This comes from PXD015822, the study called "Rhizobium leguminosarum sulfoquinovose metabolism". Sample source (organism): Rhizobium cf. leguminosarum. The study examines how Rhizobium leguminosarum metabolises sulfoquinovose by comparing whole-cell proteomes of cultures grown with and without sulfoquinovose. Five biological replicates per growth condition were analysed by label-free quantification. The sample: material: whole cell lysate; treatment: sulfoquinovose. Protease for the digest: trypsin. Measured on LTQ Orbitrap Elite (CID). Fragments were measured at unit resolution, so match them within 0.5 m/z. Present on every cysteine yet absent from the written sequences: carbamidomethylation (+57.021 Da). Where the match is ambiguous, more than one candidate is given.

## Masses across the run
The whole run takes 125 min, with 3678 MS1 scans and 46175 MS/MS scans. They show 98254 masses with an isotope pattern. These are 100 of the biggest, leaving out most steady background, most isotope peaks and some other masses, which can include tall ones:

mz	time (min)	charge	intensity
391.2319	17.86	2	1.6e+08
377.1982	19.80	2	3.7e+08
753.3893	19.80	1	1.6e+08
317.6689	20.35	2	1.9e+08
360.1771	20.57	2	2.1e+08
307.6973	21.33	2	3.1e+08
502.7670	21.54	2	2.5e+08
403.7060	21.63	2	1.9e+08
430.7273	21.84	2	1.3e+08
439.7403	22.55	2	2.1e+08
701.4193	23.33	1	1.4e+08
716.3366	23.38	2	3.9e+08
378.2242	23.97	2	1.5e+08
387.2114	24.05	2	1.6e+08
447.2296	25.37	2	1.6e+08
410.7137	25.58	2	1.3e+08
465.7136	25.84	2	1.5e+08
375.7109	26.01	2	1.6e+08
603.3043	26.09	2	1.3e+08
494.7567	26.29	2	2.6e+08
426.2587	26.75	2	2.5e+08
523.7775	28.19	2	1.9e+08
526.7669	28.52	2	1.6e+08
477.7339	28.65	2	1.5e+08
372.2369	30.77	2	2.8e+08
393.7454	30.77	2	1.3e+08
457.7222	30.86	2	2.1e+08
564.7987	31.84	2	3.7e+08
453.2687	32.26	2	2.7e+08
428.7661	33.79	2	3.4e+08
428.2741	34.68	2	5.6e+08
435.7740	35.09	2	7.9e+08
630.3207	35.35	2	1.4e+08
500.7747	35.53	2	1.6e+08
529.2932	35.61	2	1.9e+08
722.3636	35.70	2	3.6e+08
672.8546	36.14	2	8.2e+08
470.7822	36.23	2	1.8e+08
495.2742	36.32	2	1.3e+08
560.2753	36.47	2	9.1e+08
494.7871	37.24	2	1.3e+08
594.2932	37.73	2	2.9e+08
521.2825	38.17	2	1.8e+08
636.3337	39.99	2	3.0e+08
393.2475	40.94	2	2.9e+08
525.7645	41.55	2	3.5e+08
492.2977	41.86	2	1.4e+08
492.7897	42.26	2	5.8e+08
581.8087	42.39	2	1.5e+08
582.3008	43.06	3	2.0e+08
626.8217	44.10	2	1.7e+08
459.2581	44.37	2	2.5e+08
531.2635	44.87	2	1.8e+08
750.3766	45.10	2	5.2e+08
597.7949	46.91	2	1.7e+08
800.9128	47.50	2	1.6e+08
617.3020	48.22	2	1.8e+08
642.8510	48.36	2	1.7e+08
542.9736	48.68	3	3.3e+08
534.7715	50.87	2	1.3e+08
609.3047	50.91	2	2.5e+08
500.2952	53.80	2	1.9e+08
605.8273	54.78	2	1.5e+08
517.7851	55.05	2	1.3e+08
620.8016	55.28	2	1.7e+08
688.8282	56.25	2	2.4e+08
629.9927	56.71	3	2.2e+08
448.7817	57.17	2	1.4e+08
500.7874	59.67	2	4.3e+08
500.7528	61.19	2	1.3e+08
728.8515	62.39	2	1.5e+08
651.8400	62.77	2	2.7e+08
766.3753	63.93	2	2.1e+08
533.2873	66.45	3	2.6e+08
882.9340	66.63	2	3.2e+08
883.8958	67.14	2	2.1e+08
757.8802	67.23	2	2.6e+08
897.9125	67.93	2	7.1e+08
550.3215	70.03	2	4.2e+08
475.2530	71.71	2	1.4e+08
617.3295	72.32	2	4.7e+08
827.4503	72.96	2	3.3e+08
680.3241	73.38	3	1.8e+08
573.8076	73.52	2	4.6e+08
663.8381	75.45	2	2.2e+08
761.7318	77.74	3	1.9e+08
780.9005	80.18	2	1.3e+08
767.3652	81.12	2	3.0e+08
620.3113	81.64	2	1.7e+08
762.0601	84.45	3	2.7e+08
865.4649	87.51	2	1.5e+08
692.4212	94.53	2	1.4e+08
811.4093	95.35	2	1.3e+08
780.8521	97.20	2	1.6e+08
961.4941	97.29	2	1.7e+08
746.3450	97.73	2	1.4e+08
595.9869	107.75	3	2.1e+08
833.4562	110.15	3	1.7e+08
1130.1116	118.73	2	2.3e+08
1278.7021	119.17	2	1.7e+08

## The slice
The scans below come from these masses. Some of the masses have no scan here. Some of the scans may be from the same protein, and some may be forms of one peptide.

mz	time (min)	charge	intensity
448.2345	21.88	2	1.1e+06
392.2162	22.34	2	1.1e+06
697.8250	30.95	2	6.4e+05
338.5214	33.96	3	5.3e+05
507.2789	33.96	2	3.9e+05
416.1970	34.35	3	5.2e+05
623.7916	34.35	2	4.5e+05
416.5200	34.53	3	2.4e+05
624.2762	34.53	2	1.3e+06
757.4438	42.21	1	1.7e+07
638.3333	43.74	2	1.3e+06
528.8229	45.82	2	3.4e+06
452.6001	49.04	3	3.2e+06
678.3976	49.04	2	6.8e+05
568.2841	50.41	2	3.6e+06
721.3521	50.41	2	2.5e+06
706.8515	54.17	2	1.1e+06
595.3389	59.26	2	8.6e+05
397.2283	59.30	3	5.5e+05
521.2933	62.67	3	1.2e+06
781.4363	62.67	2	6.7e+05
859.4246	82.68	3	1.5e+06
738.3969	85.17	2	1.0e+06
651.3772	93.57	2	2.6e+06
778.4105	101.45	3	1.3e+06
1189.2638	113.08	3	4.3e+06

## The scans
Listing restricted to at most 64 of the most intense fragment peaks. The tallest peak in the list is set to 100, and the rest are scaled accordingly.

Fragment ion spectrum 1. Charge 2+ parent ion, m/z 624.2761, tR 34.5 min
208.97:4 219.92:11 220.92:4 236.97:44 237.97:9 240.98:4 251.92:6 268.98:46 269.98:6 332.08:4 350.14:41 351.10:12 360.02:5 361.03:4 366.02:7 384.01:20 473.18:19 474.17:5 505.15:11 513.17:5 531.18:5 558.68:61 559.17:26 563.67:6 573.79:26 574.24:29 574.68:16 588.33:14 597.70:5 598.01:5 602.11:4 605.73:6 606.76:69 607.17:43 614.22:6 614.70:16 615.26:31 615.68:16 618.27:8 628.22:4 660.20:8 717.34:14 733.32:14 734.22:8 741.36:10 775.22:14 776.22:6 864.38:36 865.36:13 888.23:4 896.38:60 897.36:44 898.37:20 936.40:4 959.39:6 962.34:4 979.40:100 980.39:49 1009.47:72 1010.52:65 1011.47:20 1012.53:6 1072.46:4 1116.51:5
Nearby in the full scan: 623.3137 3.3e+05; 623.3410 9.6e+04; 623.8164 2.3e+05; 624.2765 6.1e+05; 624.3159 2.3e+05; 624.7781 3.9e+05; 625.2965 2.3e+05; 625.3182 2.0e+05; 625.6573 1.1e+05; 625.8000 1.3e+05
Best candidate: MHDFEDLANR (confidence 99%)
Marked peaks: 979.40 y8; 558.68 y9(2+); 980.39 y8 isotope; 268.98 b2; 864.38 y7; 615.26 parent-H2O(2+); 384.01 b3; 473.18 y4; 588.33 y5; 717.34 y6; 775.22 b6; 865.36 y7 isotope; 660.20 b5; 366.02 b3-H2O; 959.39 b8; 776.22 b6 isotope; 531.18 b4; 360.02 y3; 1116.51 y9; 513.17 b4-H2O; 474.17 y4 isotope; 240.98 a2; 962.34 y8-NH3; 888.23 b7

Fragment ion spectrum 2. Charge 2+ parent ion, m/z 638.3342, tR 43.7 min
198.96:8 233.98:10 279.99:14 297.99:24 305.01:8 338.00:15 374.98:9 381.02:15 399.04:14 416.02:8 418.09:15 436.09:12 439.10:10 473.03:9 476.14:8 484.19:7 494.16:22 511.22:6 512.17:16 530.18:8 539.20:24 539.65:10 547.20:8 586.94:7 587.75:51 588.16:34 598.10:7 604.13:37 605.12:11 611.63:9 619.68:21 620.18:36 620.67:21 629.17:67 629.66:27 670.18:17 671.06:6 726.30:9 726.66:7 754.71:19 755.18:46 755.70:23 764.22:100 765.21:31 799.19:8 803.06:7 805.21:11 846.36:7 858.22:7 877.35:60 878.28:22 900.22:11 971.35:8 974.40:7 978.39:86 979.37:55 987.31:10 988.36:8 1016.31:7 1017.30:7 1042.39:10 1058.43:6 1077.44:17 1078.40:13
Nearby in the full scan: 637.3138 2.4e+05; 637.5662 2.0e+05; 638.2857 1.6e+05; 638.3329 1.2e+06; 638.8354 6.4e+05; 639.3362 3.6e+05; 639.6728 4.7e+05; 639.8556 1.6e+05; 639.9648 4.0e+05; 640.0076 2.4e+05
Best candidate: TPVTLCGELASK (confidence 99%)
Marked peaks: 764.22 y7; 978.39 y9; 629.17 parent-H2O(2+); 877.35 y8; 979.37 y9 isotope; 587.75 y11(2+); 604.13 y6; 765.21 y7 isotope; 297.99 b3; 539.20 y10(2+); 878.28 y8 isotope; 494.16 b5-H2O; 1077.44 y10; 512.17 b5; 418.09 y4; 381.02 b4-H2O; 399.04 b4; 279.99 b3-H2O; 1078.40 y10 isotope; 605.12 y6 isotope; 439.10 y8(2+); 1042.39 b10; 233.98 y2; 198.96 b2; 305.01 y3; 971.35 b9; 547.20 y5; 858.22 b8; 484.19 a5

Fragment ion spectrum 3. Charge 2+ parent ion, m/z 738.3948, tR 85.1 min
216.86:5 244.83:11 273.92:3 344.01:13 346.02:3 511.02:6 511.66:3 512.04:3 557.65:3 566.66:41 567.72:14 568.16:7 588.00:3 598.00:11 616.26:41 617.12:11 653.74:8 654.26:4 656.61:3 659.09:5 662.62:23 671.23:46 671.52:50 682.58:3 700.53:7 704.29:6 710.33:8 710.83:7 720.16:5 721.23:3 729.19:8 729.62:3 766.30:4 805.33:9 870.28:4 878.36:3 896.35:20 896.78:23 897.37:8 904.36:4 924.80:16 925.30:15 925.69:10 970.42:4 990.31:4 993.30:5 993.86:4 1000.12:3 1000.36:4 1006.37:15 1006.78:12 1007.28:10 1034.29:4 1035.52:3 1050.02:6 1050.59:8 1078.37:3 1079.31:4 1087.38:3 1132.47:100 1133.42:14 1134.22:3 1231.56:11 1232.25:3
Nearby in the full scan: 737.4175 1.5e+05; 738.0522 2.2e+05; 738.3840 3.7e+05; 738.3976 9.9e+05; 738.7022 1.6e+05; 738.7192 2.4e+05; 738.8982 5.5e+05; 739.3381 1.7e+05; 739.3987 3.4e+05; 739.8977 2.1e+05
Best candidate: LMVPMVTEVSELK (confidence 99%)
Marked peaks: 1132.47 y10; 671.23 b6; 566.66 y10(2+); 616.26 y11(2+); 1133.42 y10 isotope; 344.01 b3; 244.83 b2; 1231.56 y11; 805.33 y7; 729.19 parent-H2O(2+); 704.29 y6; 904.36 y8; 1000.36 b9; 1087.38 b10

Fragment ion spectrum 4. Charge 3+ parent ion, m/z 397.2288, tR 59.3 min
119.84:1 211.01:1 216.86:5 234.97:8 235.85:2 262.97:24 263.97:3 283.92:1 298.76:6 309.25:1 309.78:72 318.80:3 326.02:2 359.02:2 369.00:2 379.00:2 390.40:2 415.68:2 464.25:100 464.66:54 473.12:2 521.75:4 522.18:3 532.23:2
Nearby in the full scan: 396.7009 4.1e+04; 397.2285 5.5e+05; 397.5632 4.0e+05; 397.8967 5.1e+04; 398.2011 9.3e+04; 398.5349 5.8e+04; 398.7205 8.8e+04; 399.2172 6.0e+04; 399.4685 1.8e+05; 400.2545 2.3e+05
Best candidate: FDPLGKPFLR (confidence 99%)
Marked peaks: 464.25 y8(2+); 309.78 y8(3+); 262.97 b2; 234.97 a2; 521.75 y9(2+)

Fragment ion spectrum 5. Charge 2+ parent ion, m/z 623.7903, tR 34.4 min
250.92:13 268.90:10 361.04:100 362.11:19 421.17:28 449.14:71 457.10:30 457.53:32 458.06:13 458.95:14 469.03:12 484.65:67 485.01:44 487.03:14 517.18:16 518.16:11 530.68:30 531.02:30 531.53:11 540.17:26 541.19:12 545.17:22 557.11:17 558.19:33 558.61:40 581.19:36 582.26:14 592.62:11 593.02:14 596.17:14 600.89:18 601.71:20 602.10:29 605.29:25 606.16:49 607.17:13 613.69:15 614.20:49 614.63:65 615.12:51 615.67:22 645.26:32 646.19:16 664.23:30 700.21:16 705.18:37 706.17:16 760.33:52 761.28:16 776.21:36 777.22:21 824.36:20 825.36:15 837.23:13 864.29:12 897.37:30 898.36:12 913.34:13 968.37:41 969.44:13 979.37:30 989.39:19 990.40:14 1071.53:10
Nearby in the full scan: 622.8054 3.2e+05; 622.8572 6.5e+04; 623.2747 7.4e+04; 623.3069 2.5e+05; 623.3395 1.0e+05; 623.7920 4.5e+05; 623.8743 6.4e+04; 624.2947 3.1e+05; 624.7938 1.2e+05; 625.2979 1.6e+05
Best candidate: MFAHDQGWVR (confidence 99%)
Marked peaks: 449.14 y7(2+); 484.65 y8(2+); 614.63 parent-H2O(2+); 760.33 y6; 968.37 y8; 558.19 y9(2+); 645.26 y5; 897.37 y7; 602.10 b5; 517.18 y4; 761.28 y6 isotope; 646.19 y5 isotope; 969.44 y8 isotope; 469.03 b4-H2O; 898.36 y7 isotope

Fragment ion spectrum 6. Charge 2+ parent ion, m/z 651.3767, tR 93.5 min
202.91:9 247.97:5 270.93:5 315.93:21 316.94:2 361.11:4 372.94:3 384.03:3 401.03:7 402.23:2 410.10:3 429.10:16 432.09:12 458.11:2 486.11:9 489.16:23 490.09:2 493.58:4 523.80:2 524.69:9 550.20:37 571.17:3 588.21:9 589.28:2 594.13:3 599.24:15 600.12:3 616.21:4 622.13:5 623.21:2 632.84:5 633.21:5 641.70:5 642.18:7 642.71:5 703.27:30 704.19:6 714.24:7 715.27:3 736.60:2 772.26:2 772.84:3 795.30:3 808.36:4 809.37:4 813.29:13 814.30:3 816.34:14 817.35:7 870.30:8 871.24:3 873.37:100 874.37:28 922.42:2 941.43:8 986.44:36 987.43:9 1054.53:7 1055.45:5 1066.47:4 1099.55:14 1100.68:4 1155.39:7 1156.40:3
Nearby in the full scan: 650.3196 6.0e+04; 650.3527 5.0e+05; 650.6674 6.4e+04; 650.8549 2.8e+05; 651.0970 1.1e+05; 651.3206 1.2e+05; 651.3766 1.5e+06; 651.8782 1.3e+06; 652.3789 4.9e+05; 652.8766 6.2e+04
Best candidate: AMLLGLDVGALTK (confidence 99%)
Marked peaks: 873.37 y9; 550.20 y11(2+); 986.44 y10; 703.27 y7; 874.37 y9 isotope; 489.16 y5; 315.93 b3; 429.10 b4; 599.24 b6; 816.34 y8; 1099.55 y11; 813.29 b8; 432.09 y4; 486.11 b5; 588.21 y6; 987.43 y10 isotope; 202.91 b2; 870.30 b9; 941.43 b10; 1054.53 b11; 1155.39 b12; 714.24 b7; 401.03 a4; 817.35 y8 isotope; 704.19 y7 isotope; 1055.45 b11 isotope; 247.97 y2; 361.11 y3; 1100.68 y11 isotope; 1156.40 b12 isotope; 600.12 b6 isotope; 871.24 b9 isotope; 795.30 b8-H2O; 715.27 b7 isotope; 814.30 b8 isotope; 458.11 a5; 490.09 y5 isotope; 589.28 y6 isotope

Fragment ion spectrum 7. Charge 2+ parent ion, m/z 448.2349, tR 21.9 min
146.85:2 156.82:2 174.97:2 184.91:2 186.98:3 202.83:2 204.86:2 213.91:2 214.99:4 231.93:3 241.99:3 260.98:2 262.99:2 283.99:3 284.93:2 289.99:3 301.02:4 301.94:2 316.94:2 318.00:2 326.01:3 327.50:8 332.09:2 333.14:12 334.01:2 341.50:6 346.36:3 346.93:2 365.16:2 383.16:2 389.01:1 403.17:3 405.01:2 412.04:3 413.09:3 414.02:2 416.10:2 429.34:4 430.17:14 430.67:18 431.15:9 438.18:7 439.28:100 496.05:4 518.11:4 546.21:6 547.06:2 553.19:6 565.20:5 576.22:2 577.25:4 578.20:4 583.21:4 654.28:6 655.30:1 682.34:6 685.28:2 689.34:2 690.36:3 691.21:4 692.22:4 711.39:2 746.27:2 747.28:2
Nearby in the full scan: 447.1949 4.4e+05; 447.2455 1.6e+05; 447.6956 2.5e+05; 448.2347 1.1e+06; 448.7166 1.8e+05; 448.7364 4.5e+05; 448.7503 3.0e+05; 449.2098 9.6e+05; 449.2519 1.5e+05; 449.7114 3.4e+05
Best candidate: QLTGYTGR (confidence 98%)
Marked peaks: 439.28 parent-H2O(2+); 333.14 y3; 327.50 y6(2+); 553.19 y5; 546.21 b5-NH3; 654.28 y6; 241.99 b2; 326.01 b3-NH3; 547.06 b5-NH3 isotope; 655.30 y6 isotope

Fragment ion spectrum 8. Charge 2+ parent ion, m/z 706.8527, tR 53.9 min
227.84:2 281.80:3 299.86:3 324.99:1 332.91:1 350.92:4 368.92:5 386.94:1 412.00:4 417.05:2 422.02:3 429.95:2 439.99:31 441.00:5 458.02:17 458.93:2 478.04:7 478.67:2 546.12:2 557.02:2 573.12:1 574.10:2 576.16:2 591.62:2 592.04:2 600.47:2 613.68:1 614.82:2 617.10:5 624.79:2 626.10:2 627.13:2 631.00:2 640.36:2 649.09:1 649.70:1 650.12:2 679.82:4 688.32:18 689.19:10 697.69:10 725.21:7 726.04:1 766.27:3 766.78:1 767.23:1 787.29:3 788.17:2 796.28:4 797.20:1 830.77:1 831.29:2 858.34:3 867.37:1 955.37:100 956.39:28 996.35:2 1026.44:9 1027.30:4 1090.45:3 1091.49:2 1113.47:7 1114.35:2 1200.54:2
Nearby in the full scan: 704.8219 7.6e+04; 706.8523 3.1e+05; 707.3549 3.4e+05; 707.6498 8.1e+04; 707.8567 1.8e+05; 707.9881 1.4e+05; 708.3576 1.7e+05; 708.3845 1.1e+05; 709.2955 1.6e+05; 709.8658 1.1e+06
Best candidate: DPSSAPAVAAELER (confidence 99%)
Marked peaks: 955.37 y9; 439.99 b5-H2O; 956.39 y9 isotope; 688.32 y6; 458.02 b5; 697.69 parent-H2O(2+); 689.19 y6 isotope; 1026.44 y10; 725.21 b8; 1113.47 y11; 617.10 y5; 368.92 b4-H2O; 796.28 b9; 1027.30 y10 isotope; 787.29 y7; 299.86 b3; 858.34 y8; 626.10 b7; 458.93 b5 isotope; 1200.54 y12; 546.12 y4; 996.35 b11; 788.17 y7 isotope; 1114.35 y11 isotope; 726.04 b8 isotope; 797.20 b9 isotope

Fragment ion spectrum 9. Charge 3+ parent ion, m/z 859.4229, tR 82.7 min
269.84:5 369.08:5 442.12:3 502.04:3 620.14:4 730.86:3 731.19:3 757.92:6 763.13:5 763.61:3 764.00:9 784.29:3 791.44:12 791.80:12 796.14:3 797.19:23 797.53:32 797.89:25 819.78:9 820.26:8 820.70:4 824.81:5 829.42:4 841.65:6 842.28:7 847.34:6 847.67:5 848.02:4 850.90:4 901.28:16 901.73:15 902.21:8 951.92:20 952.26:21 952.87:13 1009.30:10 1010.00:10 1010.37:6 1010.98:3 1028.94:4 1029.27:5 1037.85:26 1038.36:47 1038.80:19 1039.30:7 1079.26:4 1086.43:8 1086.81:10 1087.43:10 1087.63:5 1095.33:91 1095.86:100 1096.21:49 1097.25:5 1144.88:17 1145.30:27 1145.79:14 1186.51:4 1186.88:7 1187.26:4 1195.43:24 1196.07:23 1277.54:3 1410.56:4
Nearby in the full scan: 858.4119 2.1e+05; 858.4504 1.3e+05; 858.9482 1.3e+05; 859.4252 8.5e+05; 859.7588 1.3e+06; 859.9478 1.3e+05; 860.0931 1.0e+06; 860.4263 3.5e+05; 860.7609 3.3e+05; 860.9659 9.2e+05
Best candidate: SVTVDGDTYNDGIGLGYVVLHEPR (confidence 90%)
Marked peaks: 1095.86 y20(2+); 1038.36 y19(2+); 797.53 y22(3+); 1145.30 y21(2+); 1195.43 y22(2+); 952.26 y17(2+); 901.28 y16(2+); 1009.30 y18(2+); 1086.81 y20-H2O(2+); 819.78 y15(2+); 764.00 y21(3+); 269.84 y4(2+); 763.13 y14(2+); 730.86 y20(3+)

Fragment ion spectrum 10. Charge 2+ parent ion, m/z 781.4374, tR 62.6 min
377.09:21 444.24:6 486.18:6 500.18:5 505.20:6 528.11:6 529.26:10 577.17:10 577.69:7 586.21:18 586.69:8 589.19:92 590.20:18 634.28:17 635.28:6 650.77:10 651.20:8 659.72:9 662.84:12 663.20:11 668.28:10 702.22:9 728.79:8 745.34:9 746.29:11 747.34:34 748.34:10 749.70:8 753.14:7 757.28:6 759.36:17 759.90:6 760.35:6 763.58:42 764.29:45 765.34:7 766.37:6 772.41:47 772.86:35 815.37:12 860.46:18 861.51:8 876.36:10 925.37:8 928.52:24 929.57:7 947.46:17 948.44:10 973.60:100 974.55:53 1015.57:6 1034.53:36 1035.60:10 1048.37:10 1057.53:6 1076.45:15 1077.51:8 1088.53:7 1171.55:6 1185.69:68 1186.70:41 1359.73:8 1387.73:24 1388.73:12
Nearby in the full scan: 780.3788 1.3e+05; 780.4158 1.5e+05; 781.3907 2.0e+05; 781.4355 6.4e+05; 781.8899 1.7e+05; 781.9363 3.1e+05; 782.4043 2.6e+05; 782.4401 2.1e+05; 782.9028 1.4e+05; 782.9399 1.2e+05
Best candidate: GYRPDLLISSTALR (confidence 99%)
Marked peaks: 973.60 y9; 589.19 b5; 1185.69 y11; 974.55 y9 isotope; 772.41 parent-H2O(2+); 1186.70 y11 isotope; 747.34 y7; 928.52 b8; 1387.73 b13; 377.09 b3; 860.46 y8; 590.20 b5 isotope; 634.28 y6; 1388.73 b13 isotope; 815.37 b7; 748.34 y7 isotope; 529.26 y5-H2O; 702.22 b6; 861.51 y8 isotope; 1359.73 a13; 929.57 b8 isotope; 753.14 y13(2+); 1088.53 y10; 635.28 y6 isotope; 1015.57 b9

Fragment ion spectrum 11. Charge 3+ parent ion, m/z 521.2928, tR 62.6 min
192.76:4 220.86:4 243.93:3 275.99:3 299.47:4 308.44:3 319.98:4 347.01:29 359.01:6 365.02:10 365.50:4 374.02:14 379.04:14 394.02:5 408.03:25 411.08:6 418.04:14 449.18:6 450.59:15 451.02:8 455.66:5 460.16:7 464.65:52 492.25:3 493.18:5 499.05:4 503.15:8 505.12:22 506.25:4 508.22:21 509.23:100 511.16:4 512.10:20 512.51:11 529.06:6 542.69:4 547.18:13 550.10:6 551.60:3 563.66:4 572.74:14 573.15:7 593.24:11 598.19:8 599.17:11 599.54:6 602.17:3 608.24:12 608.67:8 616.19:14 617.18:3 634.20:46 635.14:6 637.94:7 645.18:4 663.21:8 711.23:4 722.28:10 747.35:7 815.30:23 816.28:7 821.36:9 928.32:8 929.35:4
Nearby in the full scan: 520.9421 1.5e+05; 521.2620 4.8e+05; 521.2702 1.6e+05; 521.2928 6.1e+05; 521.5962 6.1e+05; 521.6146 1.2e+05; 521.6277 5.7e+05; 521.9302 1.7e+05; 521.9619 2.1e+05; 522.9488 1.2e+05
The same neutral mass as scan 10, at another charge and at about the same time. Recurring here: that scan's b7, b8, y6 and y7.
Best candidate: GYRPDLLISSTALR (confidence 99%)
Marked peaks: 464.65 b8(2+); 634.20 y6; 408.03 b7(2+); 815.30 b7; 508.22 b9(2+); 374.02 y7(2+); 616.19 y6-H2O; 547.18 y5; 593.24 y11(2+) or b11-H2O(2+); 928.32 b8; 460.16 y4; 816.28 b7 isotope; 637.94 b12(2+); 747.35 y7; 635.14 y6 isotope; 929.35 b8 isotope; 220.86 b2; 602.17 b11(2+)

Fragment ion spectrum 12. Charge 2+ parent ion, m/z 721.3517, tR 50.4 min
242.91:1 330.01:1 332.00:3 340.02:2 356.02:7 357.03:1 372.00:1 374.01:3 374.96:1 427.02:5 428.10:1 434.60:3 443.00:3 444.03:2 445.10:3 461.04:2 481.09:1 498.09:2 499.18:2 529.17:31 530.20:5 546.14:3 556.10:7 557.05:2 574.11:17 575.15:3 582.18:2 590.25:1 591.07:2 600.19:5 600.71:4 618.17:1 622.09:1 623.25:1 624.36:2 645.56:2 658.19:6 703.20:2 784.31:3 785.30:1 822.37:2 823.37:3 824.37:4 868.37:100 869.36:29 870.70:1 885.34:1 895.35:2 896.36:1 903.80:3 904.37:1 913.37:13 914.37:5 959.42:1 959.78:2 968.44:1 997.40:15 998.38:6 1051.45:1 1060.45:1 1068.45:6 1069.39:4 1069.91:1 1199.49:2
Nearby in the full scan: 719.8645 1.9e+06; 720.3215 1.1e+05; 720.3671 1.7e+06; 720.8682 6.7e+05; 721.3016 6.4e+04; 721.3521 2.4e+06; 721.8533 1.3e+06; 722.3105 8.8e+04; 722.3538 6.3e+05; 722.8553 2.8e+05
Best candidate: ELMAEPLEPQER (confidence 99%)
Marked peaks: 868.37 y7; 529.17 y4; 869.36 y7 isotope; 574.11 b5; 997.40 y8; 913.37 b8; 356.02 b3-H2O; 556.10 b5-H2O; 998.38 y8 isotope; 1068.45 y9; 658.19 y5; 600.19 y10(2+); 914.37 b8 isotope; 427.02 b4-H2O; 530.20 y4 isotope; 1069.39 y9 isotope; 575.15 b5 isotope; 546.14 a5; 374.01 b3; 784.31 b7; 445.10 b4; 434.60 y7(2+); 895.35 b8-H2O; 1199.49 y10; 557.05 b5-H2O isotope; 428.10 b4-H2O isotope; 896.36 b8-H2O isotope; 357.03 b3-H2O isotope; 785.30 b7 isotope

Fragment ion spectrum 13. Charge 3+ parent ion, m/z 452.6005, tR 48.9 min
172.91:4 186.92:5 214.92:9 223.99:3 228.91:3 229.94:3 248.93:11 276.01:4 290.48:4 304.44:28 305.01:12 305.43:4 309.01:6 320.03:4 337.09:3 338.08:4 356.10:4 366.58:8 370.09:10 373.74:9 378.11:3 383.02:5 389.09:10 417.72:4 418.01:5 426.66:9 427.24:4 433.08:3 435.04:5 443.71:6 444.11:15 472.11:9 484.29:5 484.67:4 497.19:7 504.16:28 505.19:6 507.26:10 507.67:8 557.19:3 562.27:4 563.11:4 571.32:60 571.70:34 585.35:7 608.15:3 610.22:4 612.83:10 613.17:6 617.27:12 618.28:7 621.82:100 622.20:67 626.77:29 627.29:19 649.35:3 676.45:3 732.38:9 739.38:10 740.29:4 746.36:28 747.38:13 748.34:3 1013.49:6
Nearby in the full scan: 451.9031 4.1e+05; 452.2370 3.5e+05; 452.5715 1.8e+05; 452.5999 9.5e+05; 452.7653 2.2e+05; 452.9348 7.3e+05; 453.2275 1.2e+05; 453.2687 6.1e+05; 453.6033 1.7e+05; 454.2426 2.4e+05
Best candidate: ITKPGLELDLTR (confidence 99%)
Marked peaks: 621.82 y11(2+); 571.32 y10(2+); 504.16 y4; 746.36 y6; 747.38 y6 isotope; 617.27 y5; 248.93 b5(2+); 612.83 y11-H2O(2+); 507.26 y9(2+); 389.09 y3; 739.38 b7; 370.09 b7(2+); 373.74 y6(2+); 214.92 b2; 426.66 b8(2+); 497.19 b5; 505.19 y4 isotope; 1013.49 y9; 484.29 b9(2+); 276.01 y2; 740.29 b7 isotope; 610.22 b6

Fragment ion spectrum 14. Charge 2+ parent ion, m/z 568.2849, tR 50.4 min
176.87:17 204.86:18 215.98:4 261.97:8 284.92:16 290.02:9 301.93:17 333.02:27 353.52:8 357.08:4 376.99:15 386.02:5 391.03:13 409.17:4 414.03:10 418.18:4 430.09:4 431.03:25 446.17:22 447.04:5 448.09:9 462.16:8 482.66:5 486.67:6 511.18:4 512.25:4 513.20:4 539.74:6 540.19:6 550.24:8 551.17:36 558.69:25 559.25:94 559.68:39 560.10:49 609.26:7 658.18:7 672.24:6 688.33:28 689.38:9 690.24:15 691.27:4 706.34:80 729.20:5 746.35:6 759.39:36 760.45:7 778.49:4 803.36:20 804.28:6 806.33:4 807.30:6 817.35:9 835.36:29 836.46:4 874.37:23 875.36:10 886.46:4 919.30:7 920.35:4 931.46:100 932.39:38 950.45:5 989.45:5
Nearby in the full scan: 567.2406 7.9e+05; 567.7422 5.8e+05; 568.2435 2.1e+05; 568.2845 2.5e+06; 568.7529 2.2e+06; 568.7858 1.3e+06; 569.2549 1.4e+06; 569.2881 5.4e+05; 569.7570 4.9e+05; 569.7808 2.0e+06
Best candidate: GFGDAEIIADK (confidence 99%)
Marked peaks: 931.46 y9; 559.68 parent-H2O(2+); 932.39 y9 isotope; 759.39 y7; 688.33 y6; 333.02 y3; 874.37 y8 or b9; 446.17 y4; 803.36 b8; 376.99 b4; 690.24 b7; 689.38 y6 isotope; 448.09 b5; 760.45 y7 isotope; 804.28 b8 isotope; 539.74 y10(2+); 672.24 b7-H2O; 447.04 y4 isotope; 989.45 b10; 691.27 b7 isotope; 430.09 b5-H2O

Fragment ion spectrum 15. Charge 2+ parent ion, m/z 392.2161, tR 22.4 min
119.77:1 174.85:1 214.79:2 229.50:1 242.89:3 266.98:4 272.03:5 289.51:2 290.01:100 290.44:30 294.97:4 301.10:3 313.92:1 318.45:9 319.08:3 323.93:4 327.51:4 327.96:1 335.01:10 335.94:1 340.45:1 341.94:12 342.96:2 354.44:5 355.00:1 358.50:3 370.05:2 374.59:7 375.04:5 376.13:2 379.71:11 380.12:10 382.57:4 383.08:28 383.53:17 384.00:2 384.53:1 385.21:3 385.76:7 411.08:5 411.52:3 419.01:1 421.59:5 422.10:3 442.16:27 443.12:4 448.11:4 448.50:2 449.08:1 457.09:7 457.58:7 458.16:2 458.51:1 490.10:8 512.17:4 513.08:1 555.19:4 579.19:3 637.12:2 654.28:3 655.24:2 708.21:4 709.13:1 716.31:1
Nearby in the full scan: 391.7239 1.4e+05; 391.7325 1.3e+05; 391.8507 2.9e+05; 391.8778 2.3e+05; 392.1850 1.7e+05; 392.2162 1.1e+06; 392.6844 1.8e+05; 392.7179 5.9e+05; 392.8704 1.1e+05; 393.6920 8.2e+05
Best candidate: FGHGLPR (confidence 98%)
Marked peaks: 290.01 y5(2+); 383.08 parent-H2O(2+); 442.16 y4; 341.94 b3; 318.45 y6(2+); 272.03 y2; 323.93 b3-H2O; 443.12 y4 isotope; 512.17 b5; 579.19 y5; 385.21 y3; 513.08 b5 isotope

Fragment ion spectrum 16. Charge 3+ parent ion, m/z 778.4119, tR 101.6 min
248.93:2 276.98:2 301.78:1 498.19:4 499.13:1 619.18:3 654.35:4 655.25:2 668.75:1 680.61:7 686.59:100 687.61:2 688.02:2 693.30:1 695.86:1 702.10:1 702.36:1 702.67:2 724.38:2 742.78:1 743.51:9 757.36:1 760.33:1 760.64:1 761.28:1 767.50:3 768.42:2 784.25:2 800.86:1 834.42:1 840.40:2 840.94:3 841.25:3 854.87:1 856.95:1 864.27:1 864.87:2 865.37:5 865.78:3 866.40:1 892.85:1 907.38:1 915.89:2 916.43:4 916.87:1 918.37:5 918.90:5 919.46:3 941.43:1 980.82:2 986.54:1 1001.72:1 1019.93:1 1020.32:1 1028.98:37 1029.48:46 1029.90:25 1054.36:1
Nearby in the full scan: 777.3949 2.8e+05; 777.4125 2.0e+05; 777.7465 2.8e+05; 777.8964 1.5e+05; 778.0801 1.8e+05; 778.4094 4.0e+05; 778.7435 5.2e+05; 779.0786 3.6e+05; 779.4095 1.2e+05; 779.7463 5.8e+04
Best candidate: YLPETGEEIYHSFLGVPILR (confidence 90%)
Marked peaks: 686.59 y18(3+); 1029.48 y18(2+); 918.37 b16(2+); 865.37 y15(2+); 654.35 y6; 498.19 y4; 767.50 y7; 915.89 y16(2+); 276.98 b2; 980.82 y17(2+); 840.40 b14(2+); 655.25 y6 isotope; 768.42 y7 isotope; 499.13 y4 isotope

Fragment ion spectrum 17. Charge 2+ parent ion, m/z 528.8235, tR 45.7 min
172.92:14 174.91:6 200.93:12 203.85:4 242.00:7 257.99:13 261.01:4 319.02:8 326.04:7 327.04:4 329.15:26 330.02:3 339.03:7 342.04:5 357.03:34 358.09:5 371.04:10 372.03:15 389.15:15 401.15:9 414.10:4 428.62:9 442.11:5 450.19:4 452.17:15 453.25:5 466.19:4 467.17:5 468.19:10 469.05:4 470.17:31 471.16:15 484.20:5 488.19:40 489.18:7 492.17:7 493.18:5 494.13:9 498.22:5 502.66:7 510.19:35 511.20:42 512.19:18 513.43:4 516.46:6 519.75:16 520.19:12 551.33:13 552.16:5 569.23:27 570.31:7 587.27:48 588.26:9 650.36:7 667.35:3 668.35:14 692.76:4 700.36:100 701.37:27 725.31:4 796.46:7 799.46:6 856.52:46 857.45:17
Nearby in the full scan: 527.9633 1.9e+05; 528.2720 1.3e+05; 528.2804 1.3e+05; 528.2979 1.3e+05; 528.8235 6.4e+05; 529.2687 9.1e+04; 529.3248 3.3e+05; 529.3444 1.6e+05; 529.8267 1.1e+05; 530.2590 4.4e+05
Best candidate: SLGVLVVQNK (confidence 99%)
Marked peaks: 700.36 y6; 587.27 y5; 856.52 y8; 488.19 y4; 357.03 b4; 470.17 b5; 701.37 y6 isotope; 569.23 b6; 329.15 a4; 857.45 y8 isotope; 519.75 parent-H2O(2+); 389.15 y3; 452.17 b5-H2O; 372.03 y3-NH3; 668.35 b7; 172.92 a2; 551.33 b6-H2O; 257.99 b3; 200.93 b2; 371.04 y3-H2O; 588.26 y5 isotope; 428.62 y8(2+); 489.18 y4 isotope; 339.03 b4-H2O; 650.36 b7-H2O; 796.46 b8; 799.46 y7; 358.09 b4 isotope; 453.25 b5-H2O isotope; 552.16 b6-H2O isotope; 261.01 y2

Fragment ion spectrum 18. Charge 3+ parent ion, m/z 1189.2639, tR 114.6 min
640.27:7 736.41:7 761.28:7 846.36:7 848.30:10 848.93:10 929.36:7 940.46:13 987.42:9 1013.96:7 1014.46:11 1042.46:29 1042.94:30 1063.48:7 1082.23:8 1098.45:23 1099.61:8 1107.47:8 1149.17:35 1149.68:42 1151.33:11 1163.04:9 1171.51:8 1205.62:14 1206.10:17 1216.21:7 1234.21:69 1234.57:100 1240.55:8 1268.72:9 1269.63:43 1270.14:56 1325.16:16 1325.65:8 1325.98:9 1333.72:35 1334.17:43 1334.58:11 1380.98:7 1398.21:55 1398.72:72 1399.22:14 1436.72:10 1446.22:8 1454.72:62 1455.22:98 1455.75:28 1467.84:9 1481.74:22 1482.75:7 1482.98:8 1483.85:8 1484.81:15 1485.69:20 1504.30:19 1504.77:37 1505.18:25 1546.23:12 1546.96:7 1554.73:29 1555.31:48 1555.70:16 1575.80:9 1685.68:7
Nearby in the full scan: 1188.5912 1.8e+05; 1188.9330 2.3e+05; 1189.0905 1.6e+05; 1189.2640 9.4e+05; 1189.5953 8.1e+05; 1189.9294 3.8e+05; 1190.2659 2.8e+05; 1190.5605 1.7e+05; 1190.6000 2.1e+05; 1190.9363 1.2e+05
Best candidate: not identified

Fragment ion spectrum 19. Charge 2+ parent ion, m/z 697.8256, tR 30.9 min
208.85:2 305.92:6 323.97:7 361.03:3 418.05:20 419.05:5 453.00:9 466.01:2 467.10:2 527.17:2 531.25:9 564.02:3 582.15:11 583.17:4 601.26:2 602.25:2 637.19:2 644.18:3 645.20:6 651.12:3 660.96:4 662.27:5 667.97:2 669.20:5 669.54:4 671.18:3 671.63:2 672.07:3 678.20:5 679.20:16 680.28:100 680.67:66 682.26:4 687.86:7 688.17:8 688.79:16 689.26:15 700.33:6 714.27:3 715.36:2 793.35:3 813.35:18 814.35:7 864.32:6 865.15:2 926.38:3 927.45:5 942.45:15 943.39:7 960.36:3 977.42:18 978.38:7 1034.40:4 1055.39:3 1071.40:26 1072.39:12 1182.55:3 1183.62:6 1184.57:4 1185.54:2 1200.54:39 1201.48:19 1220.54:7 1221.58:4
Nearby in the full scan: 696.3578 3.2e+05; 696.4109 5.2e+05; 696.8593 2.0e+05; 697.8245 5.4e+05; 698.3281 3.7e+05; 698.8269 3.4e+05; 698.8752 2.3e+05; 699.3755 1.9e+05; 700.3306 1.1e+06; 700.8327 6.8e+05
Best candidate: GHEEENPALGWR (confidence 99%)
Marked peaks: 1200.54 y10; 1071.40 y9; 418.05 y3; 1201.48 y10 isotope; 813.35 y7; 977.42 b9; 679.20 b6-NH3; 688.79 parent-H2O(2+); 942.45 y8; 1072.39 y9 isotope; 582.15 b5; 531.25 y4; 453.00 b4; 323.97 b3; 978.38 b9 isotope; 943.39 y8 isotope; 1220.54 b11; 814.35 y7 isotope; 864.32 b8; 419.05 y3 isotope; 678.20 b6-H2O; 682.26 y6-NH3; 1034.40 b10; 583.17 b5 isotope; 1221.58 b11 isotope; 960.36 b9-NH3; 1182.55 y10-H2O; 361.03 y2; 793.35 b7; 865.15 b8 isotope

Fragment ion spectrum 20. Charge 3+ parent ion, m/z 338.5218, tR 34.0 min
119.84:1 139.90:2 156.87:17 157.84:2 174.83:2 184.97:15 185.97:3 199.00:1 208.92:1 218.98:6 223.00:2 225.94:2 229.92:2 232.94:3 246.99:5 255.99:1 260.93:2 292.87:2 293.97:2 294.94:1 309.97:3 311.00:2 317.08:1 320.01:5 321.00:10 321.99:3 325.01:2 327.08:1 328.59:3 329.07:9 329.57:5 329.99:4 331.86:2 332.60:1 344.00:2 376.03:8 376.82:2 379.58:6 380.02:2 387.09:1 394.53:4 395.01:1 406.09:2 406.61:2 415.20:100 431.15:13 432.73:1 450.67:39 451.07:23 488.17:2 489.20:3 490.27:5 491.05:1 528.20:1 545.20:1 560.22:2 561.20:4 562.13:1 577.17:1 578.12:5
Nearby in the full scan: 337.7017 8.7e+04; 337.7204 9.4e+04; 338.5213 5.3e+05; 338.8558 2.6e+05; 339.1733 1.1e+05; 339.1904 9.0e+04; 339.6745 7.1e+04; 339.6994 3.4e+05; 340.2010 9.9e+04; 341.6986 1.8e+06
Best candidate: LAAALDHFR (confidence 90%)
Marked peaks: 415.20 y7(2+); 450.67 y8(2+); 184.97 b2

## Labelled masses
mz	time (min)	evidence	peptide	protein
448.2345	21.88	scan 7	QLTGYTGR	ptsP
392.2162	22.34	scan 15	FGHGLPR	ptsP
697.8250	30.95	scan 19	GHEEENPALGWR	ptsP
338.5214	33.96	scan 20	LAAALDHFR	FtsJ-like methyltransferase family protein (A0A2Z4YJA4)
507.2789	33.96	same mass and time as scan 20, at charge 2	LAAALDHFR	FtsJ-like methyltransferase family protein (A0A2Z4YJA4)
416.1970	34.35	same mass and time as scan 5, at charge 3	MFAHDQGWVR	ptsP
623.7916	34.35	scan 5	MFAHDQGWVR	ptsP
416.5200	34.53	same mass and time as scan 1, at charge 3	MHDFEDLANR	ptsP
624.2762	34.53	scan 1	MHDFEDLANR	ptsP
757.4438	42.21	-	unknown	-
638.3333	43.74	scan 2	TPVTLCGELASK	ptsP
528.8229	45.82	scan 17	SLGVLVVQNK	ptsP
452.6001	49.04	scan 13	ITKPGLELDLTR	ptsP
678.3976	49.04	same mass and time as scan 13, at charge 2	ITKPGLELDLTR	ptsP
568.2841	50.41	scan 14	GFGDAEIIADK	Phosphohistidine phosphatase (A0A154ICT7)
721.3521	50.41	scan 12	ELMAEPLEPQER	ptsP
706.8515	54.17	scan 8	DPSSAPAVAAELER	FtsJ-like methyltransferase family protein (A0A2Z4YJA4)
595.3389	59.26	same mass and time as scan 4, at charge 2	FDPLGKPFLR	ptsP
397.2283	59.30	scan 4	FDPLGKPFLR	ptsP
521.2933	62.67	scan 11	GYRPDLLISSTALR	Phosphohistidine phosphatase (A0A154ICT7)
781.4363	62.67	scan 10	GYRPDLLISSTALR	Phosphohistidine phosphatase (A0A154ICT7)
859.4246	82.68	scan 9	SVTVDGDTYNDGIGLGYVVLHEPR	ptsP
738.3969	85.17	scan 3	LMVPMVTEVSELK	ptsP
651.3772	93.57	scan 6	AMLLGLDVGALTK	ptsP
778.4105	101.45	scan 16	YLPETGEEIYHSFLGVPILR	ptsP
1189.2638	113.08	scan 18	unknown	-

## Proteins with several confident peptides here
- Scans 1, 2, 3, 4, 5, 6, 7, 9, 12, 13, 15, 16, 17 and 19: 14 peptides of phosphoenolpyruvate--protein phosphotransferase (ptsP, A0A444I005, Rhizobium leguminosarum). These scans cover residues 17-28, 104-123, 127-136, 168-203, 256-265, 304-313, 317-324, 525-536, 566-578, 594-600, 652-661, 675-686 and 713-725 of its 755 residues.
- Scans 8 and 20: 2 peptides of FtsJ-like methyltransferase family protein (DLJ82_3949, A0A2Z4YJA4, Rhizobium leguminosarum). These scans cover residues 84-92 and 214-227 of its 261 residues.
- Scans 10, 11 and 14: 2 peptides of Phosphohistidine phosphatase (A4A59_27515, A0A154ICT7, Rhizobium leguminosarum). These scans cover residues 37-47 and 52-65 of its 164 residues.